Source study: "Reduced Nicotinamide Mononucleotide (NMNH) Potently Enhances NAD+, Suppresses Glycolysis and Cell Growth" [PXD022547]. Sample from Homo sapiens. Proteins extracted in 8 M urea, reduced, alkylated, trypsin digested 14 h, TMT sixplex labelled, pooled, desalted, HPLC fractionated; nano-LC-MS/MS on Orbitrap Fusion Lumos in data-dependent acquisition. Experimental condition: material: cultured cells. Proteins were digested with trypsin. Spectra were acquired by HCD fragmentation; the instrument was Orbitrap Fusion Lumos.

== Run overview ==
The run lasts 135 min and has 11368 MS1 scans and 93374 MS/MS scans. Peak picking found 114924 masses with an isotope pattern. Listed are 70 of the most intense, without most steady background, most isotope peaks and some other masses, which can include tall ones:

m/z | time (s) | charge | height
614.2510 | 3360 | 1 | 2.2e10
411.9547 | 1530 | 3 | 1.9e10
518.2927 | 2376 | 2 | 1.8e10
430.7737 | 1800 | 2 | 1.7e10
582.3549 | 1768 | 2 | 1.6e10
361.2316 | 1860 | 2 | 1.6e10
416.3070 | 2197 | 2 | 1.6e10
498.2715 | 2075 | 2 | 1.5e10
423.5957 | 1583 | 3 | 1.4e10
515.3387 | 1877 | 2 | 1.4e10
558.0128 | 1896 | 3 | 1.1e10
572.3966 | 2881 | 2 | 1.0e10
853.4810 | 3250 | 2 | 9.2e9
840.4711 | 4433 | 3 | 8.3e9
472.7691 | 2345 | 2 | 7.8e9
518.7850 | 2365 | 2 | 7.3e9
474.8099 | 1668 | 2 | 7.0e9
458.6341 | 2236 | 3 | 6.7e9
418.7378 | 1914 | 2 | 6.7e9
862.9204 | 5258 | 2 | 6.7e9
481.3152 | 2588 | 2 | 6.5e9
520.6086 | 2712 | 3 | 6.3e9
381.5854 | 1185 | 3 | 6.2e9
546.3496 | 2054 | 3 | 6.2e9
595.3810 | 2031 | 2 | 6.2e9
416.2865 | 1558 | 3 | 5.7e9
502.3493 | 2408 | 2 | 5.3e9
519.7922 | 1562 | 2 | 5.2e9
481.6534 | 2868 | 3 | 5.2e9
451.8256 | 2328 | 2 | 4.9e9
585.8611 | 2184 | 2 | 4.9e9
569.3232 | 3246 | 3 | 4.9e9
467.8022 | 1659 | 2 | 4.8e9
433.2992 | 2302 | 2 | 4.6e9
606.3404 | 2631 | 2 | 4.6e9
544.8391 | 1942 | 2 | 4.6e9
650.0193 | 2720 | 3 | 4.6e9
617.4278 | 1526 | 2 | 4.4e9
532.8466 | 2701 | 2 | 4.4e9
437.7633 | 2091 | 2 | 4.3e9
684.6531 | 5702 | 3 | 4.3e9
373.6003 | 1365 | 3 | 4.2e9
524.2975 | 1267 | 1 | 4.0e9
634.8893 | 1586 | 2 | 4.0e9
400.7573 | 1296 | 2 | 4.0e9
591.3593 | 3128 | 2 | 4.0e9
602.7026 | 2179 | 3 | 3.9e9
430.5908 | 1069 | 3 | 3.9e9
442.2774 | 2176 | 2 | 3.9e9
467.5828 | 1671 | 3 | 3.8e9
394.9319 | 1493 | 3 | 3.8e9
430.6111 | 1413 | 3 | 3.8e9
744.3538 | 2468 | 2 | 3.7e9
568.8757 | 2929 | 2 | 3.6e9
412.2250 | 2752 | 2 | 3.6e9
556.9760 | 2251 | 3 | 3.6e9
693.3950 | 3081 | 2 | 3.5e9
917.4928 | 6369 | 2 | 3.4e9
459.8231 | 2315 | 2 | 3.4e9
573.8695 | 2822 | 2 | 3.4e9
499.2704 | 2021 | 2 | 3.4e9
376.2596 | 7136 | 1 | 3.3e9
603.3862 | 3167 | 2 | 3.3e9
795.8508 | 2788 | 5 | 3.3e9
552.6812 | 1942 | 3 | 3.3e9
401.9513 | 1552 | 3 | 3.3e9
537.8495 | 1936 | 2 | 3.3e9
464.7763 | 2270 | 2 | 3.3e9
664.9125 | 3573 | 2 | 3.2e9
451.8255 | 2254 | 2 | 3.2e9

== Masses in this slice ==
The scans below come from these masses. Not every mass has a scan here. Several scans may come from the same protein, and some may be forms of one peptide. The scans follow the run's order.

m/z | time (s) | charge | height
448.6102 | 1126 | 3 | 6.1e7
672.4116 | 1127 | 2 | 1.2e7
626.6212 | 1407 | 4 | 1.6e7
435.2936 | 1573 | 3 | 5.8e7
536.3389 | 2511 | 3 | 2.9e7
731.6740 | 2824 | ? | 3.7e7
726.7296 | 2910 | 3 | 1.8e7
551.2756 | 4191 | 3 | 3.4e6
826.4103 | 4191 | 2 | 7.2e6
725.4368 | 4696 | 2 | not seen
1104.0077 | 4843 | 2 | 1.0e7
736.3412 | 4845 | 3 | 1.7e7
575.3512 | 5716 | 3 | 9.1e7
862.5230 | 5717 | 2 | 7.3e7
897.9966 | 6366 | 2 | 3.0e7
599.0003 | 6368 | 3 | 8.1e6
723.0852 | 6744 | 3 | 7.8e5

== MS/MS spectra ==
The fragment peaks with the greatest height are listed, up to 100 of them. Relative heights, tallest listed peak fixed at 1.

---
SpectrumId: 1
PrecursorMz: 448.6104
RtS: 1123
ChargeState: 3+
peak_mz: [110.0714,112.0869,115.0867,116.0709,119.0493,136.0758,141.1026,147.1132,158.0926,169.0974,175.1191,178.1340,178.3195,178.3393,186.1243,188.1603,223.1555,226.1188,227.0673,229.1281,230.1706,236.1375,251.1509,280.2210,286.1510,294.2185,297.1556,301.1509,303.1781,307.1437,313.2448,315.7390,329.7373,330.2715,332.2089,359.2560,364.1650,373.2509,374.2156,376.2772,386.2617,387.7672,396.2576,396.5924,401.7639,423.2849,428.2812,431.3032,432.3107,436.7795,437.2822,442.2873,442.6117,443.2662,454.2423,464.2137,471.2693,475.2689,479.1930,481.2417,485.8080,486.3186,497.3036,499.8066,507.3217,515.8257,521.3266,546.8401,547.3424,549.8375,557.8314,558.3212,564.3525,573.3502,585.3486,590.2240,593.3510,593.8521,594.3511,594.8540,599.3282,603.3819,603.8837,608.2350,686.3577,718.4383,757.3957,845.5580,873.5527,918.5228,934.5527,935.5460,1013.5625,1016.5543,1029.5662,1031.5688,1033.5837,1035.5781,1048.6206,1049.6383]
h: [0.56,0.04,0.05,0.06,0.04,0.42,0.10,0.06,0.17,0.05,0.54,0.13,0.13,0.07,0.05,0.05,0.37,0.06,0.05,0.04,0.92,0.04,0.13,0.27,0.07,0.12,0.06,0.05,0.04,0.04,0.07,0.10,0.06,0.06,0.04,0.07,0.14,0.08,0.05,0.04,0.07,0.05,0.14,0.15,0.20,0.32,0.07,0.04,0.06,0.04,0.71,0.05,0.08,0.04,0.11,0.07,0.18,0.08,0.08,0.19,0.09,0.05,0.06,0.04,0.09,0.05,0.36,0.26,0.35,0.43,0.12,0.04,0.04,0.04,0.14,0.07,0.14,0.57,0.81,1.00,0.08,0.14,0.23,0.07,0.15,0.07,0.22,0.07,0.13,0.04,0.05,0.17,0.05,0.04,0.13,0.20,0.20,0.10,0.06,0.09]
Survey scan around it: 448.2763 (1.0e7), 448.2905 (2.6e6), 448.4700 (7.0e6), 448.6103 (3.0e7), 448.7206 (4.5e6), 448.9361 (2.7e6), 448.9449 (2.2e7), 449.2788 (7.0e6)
Candidate sequences:
#1 [TMT6plex]-K[TMT6plex]ASGAPAGAR	99%
From: Nucleolar protein 14 (NOP14, P78316)
Identified fragments:
112.0869 Imm-R-NH3
158.0926 y1-NH3
175.1191 y1
226.1188 int GAP
229.1281 y2-NH3
230.1706 intact tag
236.1375 y5(2+)
286.1510 y3-NH3
294.2185 b1(2+)
297.1556 int GAPA
303.1781 y3
329.7373 b2(2+)
373.2509 b3(2+)
374.2156 y4
401.7639 b4(2+)
428.2812 b5-H2O(2+)
437.2822 b5(2+)
442.6117 precursor-H2O(3+)
454.2423 y5-NH3
471.2693 y5
485.8080 b6(2+)
521.3266 b7(2+)
549.8375 b8(2+)
599.3282 y7
686.3577 y8
757.3957 y9
845.5580 a5
873.5527 b5

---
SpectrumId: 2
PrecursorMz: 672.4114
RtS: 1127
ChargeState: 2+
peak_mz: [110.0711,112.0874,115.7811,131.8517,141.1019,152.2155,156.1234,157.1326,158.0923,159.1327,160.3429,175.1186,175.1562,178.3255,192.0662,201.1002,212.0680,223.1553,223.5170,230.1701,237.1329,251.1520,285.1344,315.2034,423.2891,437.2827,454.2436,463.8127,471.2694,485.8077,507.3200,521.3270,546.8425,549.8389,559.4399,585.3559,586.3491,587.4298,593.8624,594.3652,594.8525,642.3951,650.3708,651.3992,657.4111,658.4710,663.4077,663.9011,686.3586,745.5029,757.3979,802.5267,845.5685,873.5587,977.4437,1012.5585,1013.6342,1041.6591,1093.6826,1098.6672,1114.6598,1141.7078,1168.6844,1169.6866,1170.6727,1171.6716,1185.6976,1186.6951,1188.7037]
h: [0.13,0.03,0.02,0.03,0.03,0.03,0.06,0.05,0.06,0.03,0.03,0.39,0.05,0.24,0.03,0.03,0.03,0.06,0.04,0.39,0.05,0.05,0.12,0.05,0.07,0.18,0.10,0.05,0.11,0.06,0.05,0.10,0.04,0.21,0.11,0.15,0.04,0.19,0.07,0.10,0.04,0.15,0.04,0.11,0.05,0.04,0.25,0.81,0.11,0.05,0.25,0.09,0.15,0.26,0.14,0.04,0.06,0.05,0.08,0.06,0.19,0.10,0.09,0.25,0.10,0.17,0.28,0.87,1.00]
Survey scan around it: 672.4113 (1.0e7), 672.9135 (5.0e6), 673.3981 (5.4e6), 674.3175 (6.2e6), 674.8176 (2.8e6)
Same neutral mass as scan 1, in a different charge state and at about the same time. The peaks in common include scan 1's b5(2+), b6(2+), b7(2+), b8(2+), y1, y5, y8 and y9.
Candidate sequences:
#1 [TMT6plex]-K[TMT6plex]ASGAPAGAR	99%
From: Nucleolar protein 14 (NOP14, P78316)
Identified fragments:
112.0874 Imm-R-NH3
158.0923 y1-NH3
175.1186 y1
230.1701 intact tag
437.2827 b5(2+)
454.2436 y5-NH3
471.2694 y5
485.8077 b6(2+)
521.3270 b7(2+)
549.8389 b8(2+)
559.4399 a1
585.3559 b9(2+)
587.4298 b1
658.4710 b2
663.4077 precursor-H2O(2+)
663.9011 precursor-NH3(2+)
686.3586 y8
745.5029 b3
757.3979 y9
802.5267 b4
845.5685 a5
873.5587 b5
1041.6591 b7
1098.6672 b8

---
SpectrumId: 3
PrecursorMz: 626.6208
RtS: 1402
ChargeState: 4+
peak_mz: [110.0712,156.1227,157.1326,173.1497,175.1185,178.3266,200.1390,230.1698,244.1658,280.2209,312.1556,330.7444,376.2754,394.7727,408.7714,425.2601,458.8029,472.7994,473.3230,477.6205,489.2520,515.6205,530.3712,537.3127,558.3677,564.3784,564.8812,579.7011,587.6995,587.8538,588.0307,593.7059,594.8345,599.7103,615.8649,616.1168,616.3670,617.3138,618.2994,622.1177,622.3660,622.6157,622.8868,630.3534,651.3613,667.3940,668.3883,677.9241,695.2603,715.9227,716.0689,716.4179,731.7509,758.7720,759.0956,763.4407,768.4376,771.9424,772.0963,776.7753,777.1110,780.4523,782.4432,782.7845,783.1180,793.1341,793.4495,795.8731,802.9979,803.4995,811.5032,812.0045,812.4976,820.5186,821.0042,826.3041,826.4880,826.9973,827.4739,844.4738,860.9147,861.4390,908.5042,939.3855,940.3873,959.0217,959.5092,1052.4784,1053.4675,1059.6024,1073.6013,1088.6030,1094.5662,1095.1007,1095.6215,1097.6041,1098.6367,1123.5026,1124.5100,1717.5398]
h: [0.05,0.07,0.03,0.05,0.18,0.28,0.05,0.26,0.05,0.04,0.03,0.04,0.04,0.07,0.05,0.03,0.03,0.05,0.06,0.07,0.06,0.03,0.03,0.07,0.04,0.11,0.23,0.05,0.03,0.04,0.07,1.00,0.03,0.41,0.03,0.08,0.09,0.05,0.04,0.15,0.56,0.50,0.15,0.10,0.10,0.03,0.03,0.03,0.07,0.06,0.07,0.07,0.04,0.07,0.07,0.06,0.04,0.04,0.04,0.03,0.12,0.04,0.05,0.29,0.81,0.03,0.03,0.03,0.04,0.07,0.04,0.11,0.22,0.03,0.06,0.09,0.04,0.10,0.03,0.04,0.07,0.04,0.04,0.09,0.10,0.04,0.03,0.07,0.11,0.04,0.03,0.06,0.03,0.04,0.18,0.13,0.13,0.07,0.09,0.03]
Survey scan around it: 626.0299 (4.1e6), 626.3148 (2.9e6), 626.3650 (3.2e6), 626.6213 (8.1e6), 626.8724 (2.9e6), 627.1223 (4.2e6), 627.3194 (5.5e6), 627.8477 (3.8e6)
Candidate sequences:
#1 [TMT6plex]-K[TMT6plex]TQQEGEEREK[TMT6plex]PK[TMT6plex]	99%
From: Nucleolar protein 14 (NOP14, P78316)
Identified fragments:
230.1698 intact tag
376.2754 y1
408.7714 b3(2+)
472.7994 b4(2+)
473.3230 y2
477.6205 y8(3+)
515.6205 b9(3+)
537.3127 b5(2+)
558.3677 y5(2+)
622.1177 precursor-H2O(4+)
622.3660 precursor-NH3(4+)
622.6157 precursor-NH3(4+) M+1
622.8868 y6(2+)
630.3534 b7(2+)
715.9227 y8(2+)
716.4179 y8(2+) M+1
771.9424 y9-NH3(2+)
780.4523 y9(2+)
844.4738 y10(2+)
908.5042 y11(2+)
959.0217 y12(2+)

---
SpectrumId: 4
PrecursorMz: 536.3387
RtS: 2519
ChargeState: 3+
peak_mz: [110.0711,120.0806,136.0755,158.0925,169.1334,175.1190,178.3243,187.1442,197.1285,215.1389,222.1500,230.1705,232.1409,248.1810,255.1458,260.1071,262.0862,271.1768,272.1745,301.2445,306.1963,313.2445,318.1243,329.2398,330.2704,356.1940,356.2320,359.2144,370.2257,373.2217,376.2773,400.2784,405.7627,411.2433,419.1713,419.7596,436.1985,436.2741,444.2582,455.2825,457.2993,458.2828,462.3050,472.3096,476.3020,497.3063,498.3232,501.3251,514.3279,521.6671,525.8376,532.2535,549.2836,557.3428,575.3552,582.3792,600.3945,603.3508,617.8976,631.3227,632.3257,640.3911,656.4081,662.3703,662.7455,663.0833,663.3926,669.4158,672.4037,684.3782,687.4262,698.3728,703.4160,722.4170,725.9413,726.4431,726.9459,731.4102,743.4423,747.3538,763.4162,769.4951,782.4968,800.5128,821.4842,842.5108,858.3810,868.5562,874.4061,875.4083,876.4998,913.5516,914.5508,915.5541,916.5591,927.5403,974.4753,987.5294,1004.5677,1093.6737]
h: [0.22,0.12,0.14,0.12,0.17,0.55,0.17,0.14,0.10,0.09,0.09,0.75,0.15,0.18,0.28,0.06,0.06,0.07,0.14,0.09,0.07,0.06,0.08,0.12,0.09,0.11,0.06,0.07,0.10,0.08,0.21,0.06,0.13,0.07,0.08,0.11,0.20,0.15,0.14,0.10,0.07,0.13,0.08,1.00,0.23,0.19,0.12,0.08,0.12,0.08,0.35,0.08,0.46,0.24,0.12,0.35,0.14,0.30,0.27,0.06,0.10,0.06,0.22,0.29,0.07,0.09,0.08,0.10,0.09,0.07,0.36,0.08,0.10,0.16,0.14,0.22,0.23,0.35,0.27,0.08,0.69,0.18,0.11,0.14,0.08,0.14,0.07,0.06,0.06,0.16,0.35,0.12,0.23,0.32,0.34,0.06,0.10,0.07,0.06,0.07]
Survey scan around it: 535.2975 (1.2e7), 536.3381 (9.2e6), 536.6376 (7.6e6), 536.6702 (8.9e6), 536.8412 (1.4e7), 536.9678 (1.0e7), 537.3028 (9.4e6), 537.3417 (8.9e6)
Candidate sequences:
#1 [TMT6plex]-GRAPQVLVLAPTR	98%
From: Nucleolar RNA helicase 2 (DDX21, Q9NR30)
Identified fragments:
158.0925 y1-NH3
175.1190 y1
222.1500 b2(2+)
230.1705 intact tag
306.1963 b4(2+)
356.1940 y3-NH3
370.2257 b5(2+)
373.2217 y3
411.2433 b6-NH3(2+)
419.7596 b6(2+)
444.2582 y4
476.3020 b7(2+)
497.3063 b3-NH3
514.3279 b3
525.8376 b8(2+)
557.3428 y5
582.3792 b9(2+)
617.8976 b10(2+)
656.4081 y6
722.4170 b5-NH3
769.4951 y7
821.4842 b6-NH3
868.5562 y8
1093.6737 y10
Probably mixed in: [TMT6plex]-VATVSLPR [z=2] - y2 272.1745, b2 400.2784, b3 501.3251, b4 600.3945, y6 672.4037, b5 687.4262, y7 743.4423, b6 800.5128

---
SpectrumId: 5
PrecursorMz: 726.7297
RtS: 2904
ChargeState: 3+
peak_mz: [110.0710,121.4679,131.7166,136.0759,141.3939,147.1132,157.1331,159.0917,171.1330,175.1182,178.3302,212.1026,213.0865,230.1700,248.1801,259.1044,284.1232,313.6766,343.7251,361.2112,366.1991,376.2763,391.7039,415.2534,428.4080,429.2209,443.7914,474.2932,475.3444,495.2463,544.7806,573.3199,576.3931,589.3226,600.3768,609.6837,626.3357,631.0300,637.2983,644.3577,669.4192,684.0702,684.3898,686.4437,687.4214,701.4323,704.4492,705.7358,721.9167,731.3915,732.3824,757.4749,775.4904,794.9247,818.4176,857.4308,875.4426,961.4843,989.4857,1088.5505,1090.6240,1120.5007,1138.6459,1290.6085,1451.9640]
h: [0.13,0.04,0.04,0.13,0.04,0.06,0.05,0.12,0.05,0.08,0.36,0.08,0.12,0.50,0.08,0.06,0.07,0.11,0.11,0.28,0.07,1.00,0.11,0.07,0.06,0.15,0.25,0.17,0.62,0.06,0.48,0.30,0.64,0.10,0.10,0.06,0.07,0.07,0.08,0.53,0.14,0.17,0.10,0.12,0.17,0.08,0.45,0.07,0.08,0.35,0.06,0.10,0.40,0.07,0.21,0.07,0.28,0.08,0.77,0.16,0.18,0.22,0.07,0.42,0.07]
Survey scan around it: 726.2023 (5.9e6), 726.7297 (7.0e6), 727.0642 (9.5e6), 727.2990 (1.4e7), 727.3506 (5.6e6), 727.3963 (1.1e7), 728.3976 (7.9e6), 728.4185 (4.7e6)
Candidate sequences:
#1 [TMT6plex]-GQGTASSGNVSDLAQTVK[TMT6plex]	99%
From: Adenylate cyclase type 9 (ADCY9, O60503)
Identified fragments:
230.1700 intact tag
259.1044 int SGN
343.7251 y4-H2O(2+)
376.2763 y1
415.2534 b2
475.3444 y2
573.3199 b4
576.3931 y3
644.3577 b5
686.4437 y4-H2O
687.4214 y4-NH3
704.4492 y4
731.3915 b6
757.4749 y5-H2O
775.4904 y5
794.9247 y14-NH3(2+)
818.4176 b7
857.4308 b8-H2O
875.4426 b8
961.4843 a9
989.4857 b9
1088.5505 b10
1090.6240 y8
1290.6085 b12

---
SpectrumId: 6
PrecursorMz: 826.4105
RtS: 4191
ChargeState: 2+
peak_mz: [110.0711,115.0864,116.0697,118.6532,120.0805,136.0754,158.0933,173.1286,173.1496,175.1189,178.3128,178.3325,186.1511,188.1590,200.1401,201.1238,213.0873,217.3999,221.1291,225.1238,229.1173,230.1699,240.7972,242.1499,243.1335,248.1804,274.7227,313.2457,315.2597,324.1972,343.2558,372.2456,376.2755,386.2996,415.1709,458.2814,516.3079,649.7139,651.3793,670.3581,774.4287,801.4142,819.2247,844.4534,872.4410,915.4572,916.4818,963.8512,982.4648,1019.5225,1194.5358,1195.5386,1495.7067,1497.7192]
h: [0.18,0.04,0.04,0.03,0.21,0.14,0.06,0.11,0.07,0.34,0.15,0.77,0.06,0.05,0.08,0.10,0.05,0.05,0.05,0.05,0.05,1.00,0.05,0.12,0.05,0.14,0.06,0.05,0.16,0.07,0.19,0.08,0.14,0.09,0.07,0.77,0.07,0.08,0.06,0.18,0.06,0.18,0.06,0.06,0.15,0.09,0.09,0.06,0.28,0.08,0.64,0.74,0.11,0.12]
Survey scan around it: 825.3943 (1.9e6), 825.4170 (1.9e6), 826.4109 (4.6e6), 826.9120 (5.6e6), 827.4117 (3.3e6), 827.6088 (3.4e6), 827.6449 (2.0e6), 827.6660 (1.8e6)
Candidate sequences:
#1 [TMT6plex]-LDPDMAFC[Carbamidomethyl]ANIR	99%
From: Procollagen-lysine,2-oxoglutarate 5-dioxygenase 1 (PLOD1, Q02809)
Identified fragments:
120.0805 Imm-F
158.0933 y1-NH3
175.1189 y1
230.1699 intact tag
315.2597 a1
343.2558 b1
458.2814 b2
670.3581 b4
801.4142 b5
872.4410 b6
982.4648 y8
1019.5225 b7
1194.5358 y10
1195.5386 y10 M+1

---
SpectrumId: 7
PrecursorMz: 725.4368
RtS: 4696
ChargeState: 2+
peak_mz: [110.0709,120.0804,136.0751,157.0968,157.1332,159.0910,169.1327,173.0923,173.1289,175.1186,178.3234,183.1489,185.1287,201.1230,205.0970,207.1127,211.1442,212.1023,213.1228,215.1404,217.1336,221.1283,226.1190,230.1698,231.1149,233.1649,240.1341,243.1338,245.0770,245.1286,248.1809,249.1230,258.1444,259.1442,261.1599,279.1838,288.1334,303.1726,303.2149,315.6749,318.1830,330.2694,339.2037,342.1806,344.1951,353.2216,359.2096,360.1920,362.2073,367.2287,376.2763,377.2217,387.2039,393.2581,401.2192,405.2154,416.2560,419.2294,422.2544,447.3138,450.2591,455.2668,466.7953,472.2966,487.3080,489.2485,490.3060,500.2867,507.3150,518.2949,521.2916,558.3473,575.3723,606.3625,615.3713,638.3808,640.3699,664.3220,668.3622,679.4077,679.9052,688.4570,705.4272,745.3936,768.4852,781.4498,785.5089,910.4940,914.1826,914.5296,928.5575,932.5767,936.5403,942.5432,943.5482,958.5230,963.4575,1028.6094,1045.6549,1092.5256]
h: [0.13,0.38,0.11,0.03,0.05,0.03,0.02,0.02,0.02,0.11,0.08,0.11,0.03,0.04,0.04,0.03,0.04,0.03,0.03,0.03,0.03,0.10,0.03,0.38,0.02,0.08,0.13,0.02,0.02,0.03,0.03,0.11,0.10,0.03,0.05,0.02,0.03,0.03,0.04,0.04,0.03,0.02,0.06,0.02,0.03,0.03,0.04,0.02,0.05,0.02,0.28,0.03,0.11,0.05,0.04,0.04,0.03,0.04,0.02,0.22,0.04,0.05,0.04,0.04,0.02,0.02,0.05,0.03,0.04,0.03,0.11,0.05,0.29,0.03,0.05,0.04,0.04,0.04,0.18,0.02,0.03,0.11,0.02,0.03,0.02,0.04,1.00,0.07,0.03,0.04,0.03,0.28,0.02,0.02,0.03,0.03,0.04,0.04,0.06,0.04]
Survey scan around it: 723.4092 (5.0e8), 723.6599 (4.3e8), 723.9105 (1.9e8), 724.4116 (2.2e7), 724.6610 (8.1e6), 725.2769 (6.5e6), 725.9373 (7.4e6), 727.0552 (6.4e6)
Candidate sequences:
#1 GVTFLFPIQAK[TMT6plex]	99%
From: Nucleolar RNA helicase 2 (DDX21, Q9NR30)
Identified fragments:
120.0804 Imm-F
157.0968 b2
173.1289 int VT-CO
183.1489 int PI-CO
201.1230 int VT
211.1442 int PI
217.1336 int FP-CO
221.1283 int TF-CO
230.1698 intact tag
231.1149 int TF-H2O
233.1649 int FL-CO
240.1341 b3-H2O
245.1286 int FP
249.1230 int TF
258.1444 b3
261.1599 int FL
339.2037 int PIQ
344.1951 int TFL-H2O
362.2073 int TFL
376.2763 y1
377.2217 a4
387.2039 b4-H2O
393.2581 y5(2+)
405.2154 b4
447.3138 y2
466.7953 y6(2+)
490.3060 a5
500.2867 b5-H2O
518.2949 b5
558.3473 y3-NH3
575.3723 y3
638.3808 y9-H2O(2+)
688.4570 y4
768.4852 y5-NH3
785.5089 y5
932.5767 y6
1045.6549 y7

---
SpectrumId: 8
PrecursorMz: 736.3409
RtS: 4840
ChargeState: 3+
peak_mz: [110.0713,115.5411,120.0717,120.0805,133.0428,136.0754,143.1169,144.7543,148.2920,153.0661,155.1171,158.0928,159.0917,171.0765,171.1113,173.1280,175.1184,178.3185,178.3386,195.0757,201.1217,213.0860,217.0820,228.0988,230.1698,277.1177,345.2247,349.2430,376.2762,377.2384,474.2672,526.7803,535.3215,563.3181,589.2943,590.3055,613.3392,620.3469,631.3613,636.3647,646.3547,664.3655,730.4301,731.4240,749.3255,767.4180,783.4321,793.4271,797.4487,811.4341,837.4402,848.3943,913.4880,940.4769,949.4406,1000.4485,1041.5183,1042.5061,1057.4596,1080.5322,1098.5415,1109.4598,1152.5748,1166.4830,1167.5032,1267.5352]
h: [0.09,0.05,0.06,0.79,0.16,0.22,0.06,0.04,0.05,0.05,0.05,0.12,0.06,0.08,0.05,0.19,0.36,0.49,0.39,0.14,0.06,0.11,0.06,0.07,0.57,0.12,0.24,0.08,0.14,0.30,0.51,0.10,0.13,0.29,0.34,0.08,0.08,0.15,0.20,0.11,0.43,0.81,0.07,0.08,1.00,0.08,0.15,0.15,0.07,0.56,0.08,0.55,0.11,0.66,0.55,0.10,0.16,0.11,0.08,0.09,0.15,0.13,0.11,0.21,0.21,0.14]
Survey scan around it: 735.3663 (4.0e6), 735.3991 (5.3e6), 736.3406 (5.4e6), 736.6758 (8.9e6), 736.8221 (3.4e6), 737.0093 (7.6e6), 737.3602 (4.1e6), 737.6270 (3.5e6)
Candidate sequences:
#1 [TMT6plex]-FWTFETGC[Carbamidomethyl]TVC[Carbamidomethyl]DEGLR	99%
From: Procollagen-lysine,2-oxoglutarate 5-dioxygenase 1 (PLOD1, Q02809)
Identified fragments:
120.0805 Imm-F
133.0428 Imm-C(cam)
143.1169 int GL-CO
158.0928 y1-NH3
159.0917 Imm-W
171.1113 int GL
173.1280 int TV-CO
175.1184 y1
201.1217 int TV
230.1698 intact tag
277.1177 int FE
345.2247 y3
349.2430 a1
377.2384 b1
474.2672 y4
535.3215 a2
563.3181 b2
589.2943 y5
636.3647 a3
646.3547 b3-H2O
664.3655 b3
749.3255 y6
793.4271 b4-H2O
811.4341 b4
848.3943 y7
940.4769 b5
949.4406 y8
1041.5183 b6
1080.5322 b7-H2O
1098.5415 b7
1166.4830 y10
1267.5352 y11

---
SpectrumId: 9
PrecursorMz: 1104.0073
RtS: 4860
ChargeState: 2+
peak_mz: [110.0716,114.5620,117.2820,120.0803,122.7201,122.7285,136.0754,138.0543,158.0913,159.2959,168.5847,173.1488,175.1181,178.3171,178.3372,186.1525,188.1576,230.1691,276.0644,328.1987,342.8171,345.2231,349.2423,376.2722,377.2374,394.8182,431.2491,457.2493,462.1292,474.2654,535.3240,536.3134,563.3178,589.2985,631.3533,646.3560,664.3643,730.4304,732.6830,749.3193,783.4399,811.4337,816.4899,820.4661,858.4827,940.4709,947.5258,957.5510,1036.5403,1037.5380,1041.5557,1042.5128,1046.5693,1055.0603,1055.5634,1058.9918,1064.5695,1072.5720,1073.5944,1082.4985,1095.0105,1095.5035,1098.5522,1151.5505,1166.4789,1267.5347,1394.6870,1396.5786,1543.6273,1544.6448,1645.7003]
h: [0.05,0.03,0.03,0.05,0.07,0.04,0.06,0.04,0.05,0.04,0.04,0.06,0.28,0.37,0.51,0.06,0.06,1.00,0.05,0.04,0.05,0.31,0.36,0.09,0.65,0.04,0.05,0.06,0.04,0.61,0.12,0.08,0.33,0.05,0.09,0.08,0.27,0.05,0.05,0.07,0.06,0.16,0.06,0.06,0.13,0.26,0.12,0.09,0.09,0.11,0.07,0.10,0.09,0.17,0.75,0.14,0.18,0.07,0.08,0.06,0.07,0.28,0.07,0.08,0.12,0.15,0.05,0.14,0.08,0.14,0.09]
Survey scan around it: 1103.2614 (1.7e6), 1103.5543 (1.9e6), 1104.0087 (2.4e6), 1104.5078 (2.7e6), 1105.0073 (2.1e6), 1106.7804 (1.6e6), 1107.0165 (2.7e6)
The same neutral mass as scan 8, in a different charge state and at about the same time. Shared peaks include scan 8's b7, y1, y3, y4, y5, y6, y10 and y11.
Candidate sequences:
#1 [TMT6plex]-FWTFETGC[Carbamidomethyl]TVC[Carbamidomethyl]DEGLR	99%
From: Procollagen-lysine,2-oxoglutarate 5-dioxygenase 1 (PLOD1, Q02809)
Identified fragments:
120.0803 Imm-F
158.0913 y1-NH3
175.1181 y1
230.1691 intact tag
276.0644 int C[Carbamidomethyl]D
328.1987 y3-NH3
345.2231 y3
349.2423 a1
377.2374 b1
462.1292 int C[Carbamidomethyl]DEG
474.2654 y4
535.3240 a2
563.3178 b2
589.2985 y5
646.3560 b3-H2O
664.3643 b3
749.3193 y6
783.4399 a4
811.4337 b4
940.4709 b5
1095.0105 precursor-H2O(2+)
1095.5035 precursor-NH3(2+)
1098.5522 b7
1166.4789 y10
1267.5347 y11
1396.5786 y12
1543.6273 y13

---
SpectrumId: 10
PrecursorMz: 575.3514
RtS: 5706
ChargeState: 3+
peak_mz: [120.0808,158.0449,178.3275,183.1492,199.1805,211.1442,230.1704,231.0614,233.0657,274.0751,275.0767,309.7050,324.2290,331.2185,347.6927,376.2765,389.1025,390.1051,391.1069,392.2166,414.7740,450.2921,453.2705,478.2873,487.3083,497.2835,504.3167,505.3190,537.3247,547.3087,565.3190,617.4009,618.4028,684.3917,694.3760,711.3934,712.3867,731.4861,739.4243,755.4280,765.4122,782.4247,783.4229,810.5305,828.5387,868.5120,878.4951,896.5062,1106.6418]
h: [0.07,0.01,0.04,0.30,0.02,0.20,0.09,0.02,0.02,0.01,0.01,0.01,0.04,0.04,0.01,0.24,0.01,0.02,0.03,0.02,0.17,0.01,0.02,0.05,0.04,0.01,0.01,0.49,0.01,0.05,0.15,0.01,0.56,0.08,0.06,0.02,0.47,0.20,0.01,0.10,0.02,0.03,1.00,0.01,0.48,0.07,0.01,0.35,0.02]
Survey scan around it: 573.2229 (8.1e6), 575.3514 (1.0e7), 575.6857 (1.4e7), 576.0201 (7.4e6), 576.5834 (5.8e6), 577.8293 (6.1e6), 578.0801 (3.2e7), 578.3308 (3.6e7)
Candidate sequences:
#1 [TMT6plex]-TFSFAIPLIEK[TMT6plex]	99%
From: Nucleolar RNA helicase 2 (DDX21, Q9NR30)
Identified fragments:
120.0808 Imm-F
183.1492 int IP-CO
211.1442 int IP
230.1704 intact tag
309.7050 y3(2+)
324.2290 int IPL
331.2185 b1
376.2765 y1
414.7740 y5(2+)
450.2921 a2
453.2705 int PLIE
478.2873 b2
487.3083 y2-H2O
505.3190 y2
537.3247 a3
547.3087 b3-H2O
565.3190 b3
618.4028 y3
684.3917 a4
694.3760 b4-H2O
712.3867 b4
731.4861 y4
755.4280 a5
765.4122 b5-H2O
783.4229 b5
810.5305 y5-H2O
828.5387 y5
868.5120 a6
878.4951 b6-H2O
896.5062 b6
1106.6418 b8

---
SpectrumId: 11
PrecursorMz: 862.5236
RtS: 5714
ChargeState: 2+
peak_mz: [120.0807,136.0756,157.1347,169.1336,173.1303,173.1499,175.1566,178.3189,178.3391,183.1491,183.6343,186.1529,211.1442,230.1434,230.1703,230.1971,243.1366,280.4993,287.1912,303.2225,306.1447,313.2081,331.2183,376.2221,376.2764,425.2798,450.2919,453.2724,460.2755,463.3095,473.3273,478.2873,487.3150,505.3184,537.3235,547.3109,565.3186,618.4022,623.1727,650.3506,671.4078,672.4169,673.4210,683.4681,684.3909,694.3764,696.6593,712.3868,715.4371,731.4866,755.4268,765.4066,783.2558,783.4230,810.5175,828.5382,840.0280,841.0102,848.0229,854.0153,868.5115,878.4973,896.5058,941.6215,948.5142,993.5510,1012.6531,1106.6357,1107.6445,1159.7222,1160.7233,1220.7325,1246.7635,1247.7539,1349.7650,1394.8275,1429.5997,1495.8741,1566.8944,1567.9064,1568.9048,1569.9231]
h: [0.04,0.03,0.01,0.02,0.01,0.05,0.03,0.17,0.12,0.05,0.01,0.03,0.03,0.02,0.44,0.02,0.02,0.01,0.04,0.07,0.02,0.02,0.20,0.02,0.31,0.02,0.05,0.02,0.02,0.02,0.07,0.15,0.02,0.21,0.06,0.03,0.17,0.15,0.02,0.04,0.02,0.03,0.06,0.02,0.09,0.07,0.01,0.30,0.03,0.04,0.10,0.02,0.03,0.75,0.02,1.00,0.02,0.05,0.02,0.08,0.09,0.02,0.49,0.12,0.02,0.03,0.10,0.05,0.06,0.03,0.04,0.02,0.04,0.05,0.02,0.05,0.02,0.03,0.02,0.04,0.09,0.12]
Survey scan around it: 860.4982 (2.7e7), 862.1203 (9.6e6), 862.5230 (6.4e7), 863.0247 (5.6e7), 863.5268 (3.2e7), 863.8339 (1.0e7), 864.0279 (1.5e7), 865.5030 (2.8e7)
Same neutral mass as scan 10, in a different charge state and at about the same time. Recurring here: that scan's b5, b6, b8, y1, y2, y3, y4 and y5.
Candidate sequences:
#1 [TMT6plex]-TFSFAIPLIEK[TMT6plex]	99%
From: Nucleolar RNA helicase 2 (DDX21, Q9NR30)
Identified fragments:
120.0807 Imm-F
183.1491 int IP-CO
211.1442 int IP
230.1703 intact tag
303.2225 a1
306.1447 int SFA
331.2183 b1
376.2764 y1
450.2919 a2
453.2724 int PLIE
460.2755 b2-H2O
478.2873 b2
505.3184 y2
537.3235 a3
547.3109 b3-H2O
565.3186 b3
618.4022 y3
684.3909 a4
694.3764 b4-H2O
712.3868 b4
731.4866 y4
755.4268 a5
765.4066 b5-H2O
783.4230 b5
828.5382 y5
854.0153 precursor-NH3(2+)
868.5115 a6
878.4973 b6-H2O
896.5058 b6
941.6215 y6
993.5510 b7
1012.6531 y7
1106.6357 b8
1107.6445 b8 M+1
1159.7222 y8
1160.7233 y8 M+1
1246.7635 y9

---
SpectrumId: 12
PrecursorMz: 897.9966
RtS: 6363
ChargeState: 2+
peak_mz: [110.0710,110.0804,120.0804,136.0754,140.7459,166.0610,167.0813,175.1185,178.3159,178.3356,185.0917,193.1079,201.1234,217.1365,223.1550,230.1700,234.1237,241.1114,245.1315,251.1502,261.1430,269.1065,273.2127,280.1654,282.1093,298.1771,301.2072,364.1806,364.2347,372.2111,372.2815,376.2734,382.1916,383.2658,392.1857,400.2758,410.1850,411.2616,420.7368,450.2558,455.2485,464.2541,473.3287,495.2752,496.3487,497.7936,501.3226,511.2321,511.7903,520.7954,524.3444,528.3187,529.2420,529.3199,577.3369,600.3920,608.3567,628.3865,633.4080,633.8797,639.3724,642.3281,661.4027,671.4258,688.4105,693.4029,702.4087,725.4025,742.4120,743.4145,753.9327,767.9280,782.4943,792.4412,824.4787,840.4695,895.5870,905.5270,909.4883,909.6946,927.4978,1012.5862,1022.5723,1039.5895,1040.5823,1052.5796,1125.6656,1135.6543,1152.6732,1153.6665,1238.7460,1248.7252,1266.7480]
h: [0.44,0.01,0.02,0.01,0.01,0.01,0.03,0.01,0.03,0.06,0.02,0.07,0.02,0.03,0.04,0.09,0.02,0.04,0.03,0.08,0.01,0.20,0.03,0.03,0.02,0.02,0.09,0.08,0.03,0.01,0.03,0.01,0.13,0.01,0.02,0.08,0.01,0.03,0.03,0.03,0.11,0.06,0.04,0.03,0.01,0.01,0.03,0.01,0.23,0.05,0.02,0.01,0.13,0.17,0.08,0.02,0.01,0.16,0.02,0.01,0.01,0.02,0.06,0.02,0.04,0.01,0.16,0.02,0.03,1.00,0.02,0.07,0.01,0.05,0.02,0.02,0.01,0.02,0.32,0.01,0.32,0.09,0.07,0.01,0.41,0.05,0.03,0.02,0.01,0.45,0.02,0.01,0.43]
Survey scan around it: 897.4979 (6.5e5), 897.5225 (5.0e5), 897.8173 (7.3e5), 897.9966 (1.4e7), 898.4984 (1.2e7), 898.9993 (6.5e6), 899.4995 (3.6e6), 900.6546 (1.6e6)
Candidate sequences:
#1 [TMT6plex]-AVEVDPSLLLHMLE	99%
From: Death domain-containing protein CRADD (CRADD, P78560)
Identified fragments:
110.0710 Imm-H
167.0813 int PS-H2O
185.0917 int PS
201.1234 int SL
217.1365 int ML-CO
223.1550 int LH-CO
230.1700 intact tag
241.1114 int HM-CO
245.1315 int ML
251.1502 int LH
261.1430 y2
269.1065 int HM
273.2127 a1
280.1654 int PSL-H2O
298.1771 int PSL
301.2072 b1
364.2347 int LLH
372.2815 a2
382.1916 int LHM
392.1857 y3
400.2758 b2
411.2616 int PSLL
495.2752 int LLHM
501.3226 a3
511.2321 y4-H2O
524.3444 int PSLLL
529.2420 y4
529.3199 b3
600.3920 a4
628.3865 b4
642.3281 y5
661.4027 int PSLLLH
693.4029 b11-H2O(2+)
702.4087 b11(2+)
725.4025 b5-H2O
743.4145 b5
767.9280 b12(2+)
840.4695 b6
909.4883 b7-H2O
927.4978 b7
1012.5862 a8
1022.5723 b8-H2O
1040.5823 b8
1052.5796 y9
1125.6656 a9
1135.6543 b9-H2O
1153.6665 b9
1266.7480 b10

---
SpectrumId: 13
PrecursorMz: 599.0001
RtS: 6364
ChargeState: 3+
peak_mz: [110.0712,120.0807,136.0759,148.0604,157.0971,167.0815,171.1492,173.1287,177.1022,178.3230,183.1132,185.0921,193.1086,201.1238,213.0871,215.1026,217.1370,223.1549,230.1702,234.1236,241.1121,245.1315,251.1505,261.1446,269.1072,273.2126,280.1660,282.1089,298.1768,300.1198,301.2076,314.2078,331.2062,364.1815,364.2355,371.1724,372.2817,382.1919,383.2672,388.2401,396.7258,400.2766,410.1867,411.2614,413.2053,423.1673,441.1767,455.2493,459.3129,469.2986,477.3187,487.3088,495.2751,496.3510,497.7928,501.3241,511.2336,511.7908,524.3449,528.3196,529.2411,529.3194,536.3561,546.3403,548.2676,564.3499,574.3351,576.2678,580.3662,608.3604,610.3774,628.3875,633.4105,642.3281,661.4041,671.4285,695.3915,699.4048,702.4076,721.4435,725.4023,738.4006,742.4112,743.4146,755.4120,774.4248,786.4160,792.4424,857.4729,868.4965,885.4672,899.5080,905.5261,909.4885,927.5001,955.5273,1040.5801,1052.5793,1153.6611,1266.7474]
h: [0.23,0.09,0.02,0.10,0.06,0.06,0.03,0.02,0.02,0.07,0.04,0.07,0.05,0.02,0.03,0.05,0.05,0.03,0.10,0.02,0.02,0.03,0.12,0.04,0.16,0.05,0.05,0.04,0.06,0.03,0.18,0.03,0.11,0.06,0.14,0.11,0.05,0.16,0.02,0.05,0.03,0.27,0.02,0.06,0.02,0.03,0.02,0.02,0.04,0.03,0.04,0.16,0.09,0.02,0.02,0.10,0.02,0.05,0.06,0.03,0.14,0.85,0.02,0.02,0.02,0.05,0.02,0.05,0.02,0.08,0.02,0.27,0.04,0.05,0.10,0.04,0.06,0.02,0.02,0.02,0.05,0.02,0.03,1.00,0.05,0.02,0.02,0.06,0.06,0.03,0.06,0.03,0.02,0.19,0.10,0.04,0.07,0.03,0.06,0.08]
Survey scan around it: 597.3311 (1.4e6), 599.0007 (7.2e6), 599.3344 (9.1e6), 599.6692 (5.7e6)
Same neutral mass as scan 12, in a different charge state and at about the same time. The peaks in common include scan 12's b8, b9, b10, b11(2+), y2, y4, y5 and y9.
Candidate sequences:
#1 [TMT6plex]-AVEVDPSLLLHMLE	99%
From: Death domain-containing protein CRADD (CRADD, P78560)
Identified fragments:
110.0712 Imm-H
148.0604 y1
157.0971 int PS-CO
167.0815 int PS-H2O
173.1287 int SL-CO
183.1132 int SL-H2O
185.0921 int PS
201.1238 int SL
213.0871 int DP
215.1026 int VD
217.1370 int ML-CO
223.1549 int LH-CO
230.1702 intact tag
241.1121 int HM-CO
245.1315 int ML
251.1505 int LH
261.1446 y2
269.1072 int HM
273.2126 a1
280.1660 int PSL-H2O
282.1089 int DPS-H2O
298.1768 int PSL
300.1198 int DPS
301.2076 b1
314.2078 int SLL
364.2355 int LLH
372.2817 a2
382.1919 int LHM
400.2766 b2
411.2614 int PSLL
413.2053 int DPSL
477.3187 int LLLH
495.2751 int LLHM
501.3241 a3
511.2336 y4-H2O
524.3449 int PSLLL
529.2411 y4
529.3194 b3
610.3774 b4-H2O
628.3875 b4
642.3281 y5
661.4041 int PSLLLH
702.4076 b11(2+)
725.4023 b5-H2O
743.4146 b5
755.4120 y6
868.4965 y7
899.5080 a7
909.4885 b7-H2O
927.5001 b7
955.5273 y8
1040.5801 b8
1052.5793 y9
1153.6611 b9
1266.7474 b10

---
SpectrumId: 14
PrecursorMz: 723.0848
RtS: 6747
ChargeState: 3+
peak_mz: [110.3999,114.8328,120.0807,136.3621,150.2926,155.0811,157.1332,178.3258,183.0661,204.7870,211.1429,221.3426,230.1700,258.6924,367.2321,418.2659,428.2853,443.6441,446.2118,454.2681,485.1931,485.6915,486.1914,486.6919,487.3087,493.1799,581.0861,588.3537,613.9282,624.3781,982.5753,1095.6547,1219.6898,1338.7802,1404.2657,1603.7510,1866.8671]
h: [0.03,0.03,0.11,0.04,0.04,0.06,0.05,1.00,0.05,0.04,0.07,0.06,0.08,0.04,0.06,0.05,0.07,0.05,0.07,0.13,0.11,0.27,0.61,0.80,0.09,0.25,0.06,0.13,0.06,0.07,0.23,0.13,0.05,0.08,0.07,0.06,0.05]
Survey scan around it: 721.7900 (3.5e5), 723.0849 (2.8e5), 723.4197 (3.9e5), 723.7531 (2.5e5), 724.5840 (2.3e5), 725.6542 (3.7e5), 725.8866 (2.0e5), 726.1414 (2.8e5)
Candidate sequences: not identified

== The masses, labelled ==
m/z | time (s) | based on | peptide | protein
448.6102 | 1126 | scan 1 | [TMT6plex]-K[TMT6plex]ASGAPAGAR | NOP14
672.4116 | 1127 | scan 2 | [TMT6plex]-K[TMT6plex]ASGAPAGAR | NOP14
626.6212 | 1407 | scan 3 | [TMT6plex]-K[TMT6plex]TQQEGEEREK[TMT6plex]PK[TMT6plex] | NOP14
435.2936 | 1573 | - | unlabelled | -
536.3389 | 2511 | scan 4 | [TMT6plex]-GRAPQVLVLAPTR | DDX21
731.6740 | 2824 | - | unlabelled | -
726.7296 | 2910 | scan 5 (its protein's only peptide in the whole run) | [TMT6plex]-GQGTASSGNVSDLAQTVK[TMT6plex] | ADCY9 (rests on one peptide)
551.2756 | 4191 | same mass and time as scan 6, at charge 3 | [TMT6plex]-LDPDMAFC[Carbamidomethyl]ANIR | PLOD1
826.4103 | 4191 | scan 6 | [TMT6plex]-LDPDMAFC[Carbamidomethyl]ANIR | PLOD1
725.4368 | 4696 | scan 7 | GVTFLFPIQAK[TMT6plex] | DDX21
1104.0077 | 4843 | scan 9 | [TMT6plex]-FWTFETGC[Carbamidomethyl]TVC[Carbamidomethyl]DEGLR | PLOD1
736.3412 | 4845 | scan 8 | [TMT6plex]-FWTFETGC[Carbamidomethyl]TVC[Carbamidomethyl]DEGLR | PLOD1
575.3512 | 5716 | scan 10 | [TMT6plex]-TFSFAIPLIEK[TMT6plex] | DDX21
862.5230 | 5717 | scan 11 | [TMT6plex]-TFSFAIPLIEK[TMT6plex] | DDX21
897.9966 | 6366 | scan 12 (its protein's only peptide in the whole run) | [TMT6plex]-AVEVDPSLLLHMLE | CRADD (rests on one peptide)
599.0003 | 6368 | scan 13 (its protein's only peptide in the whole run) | [TMT6plex]-AVEVDPSLLLHMLE | CRADD (rests on one peptide)
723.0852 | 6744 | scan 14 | unlabelled | -

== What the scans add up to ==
- Scans 1, 2 and 3: 2 peptides of Nucleolar protein 14 (NOP14, P78316). These scans cover residues 12-21 and 175-187 of its 857 residues.
- Scans 4, 7, 10 and 11: 3 peptides of Nucleolar RNA helicase 2 (DDX21, Q9NR30). These scans cover residues 205-215, 237-247 and 258-270 of its 783 residues.
- Scans 6, 8 and 9: 2 peptides of Procollagen-lysine,2-oxoglutarate 5-dioxygenase 1 (PLOD1, Q02809). These scans cover residues 260-275 and 477-488 of its 727 residues.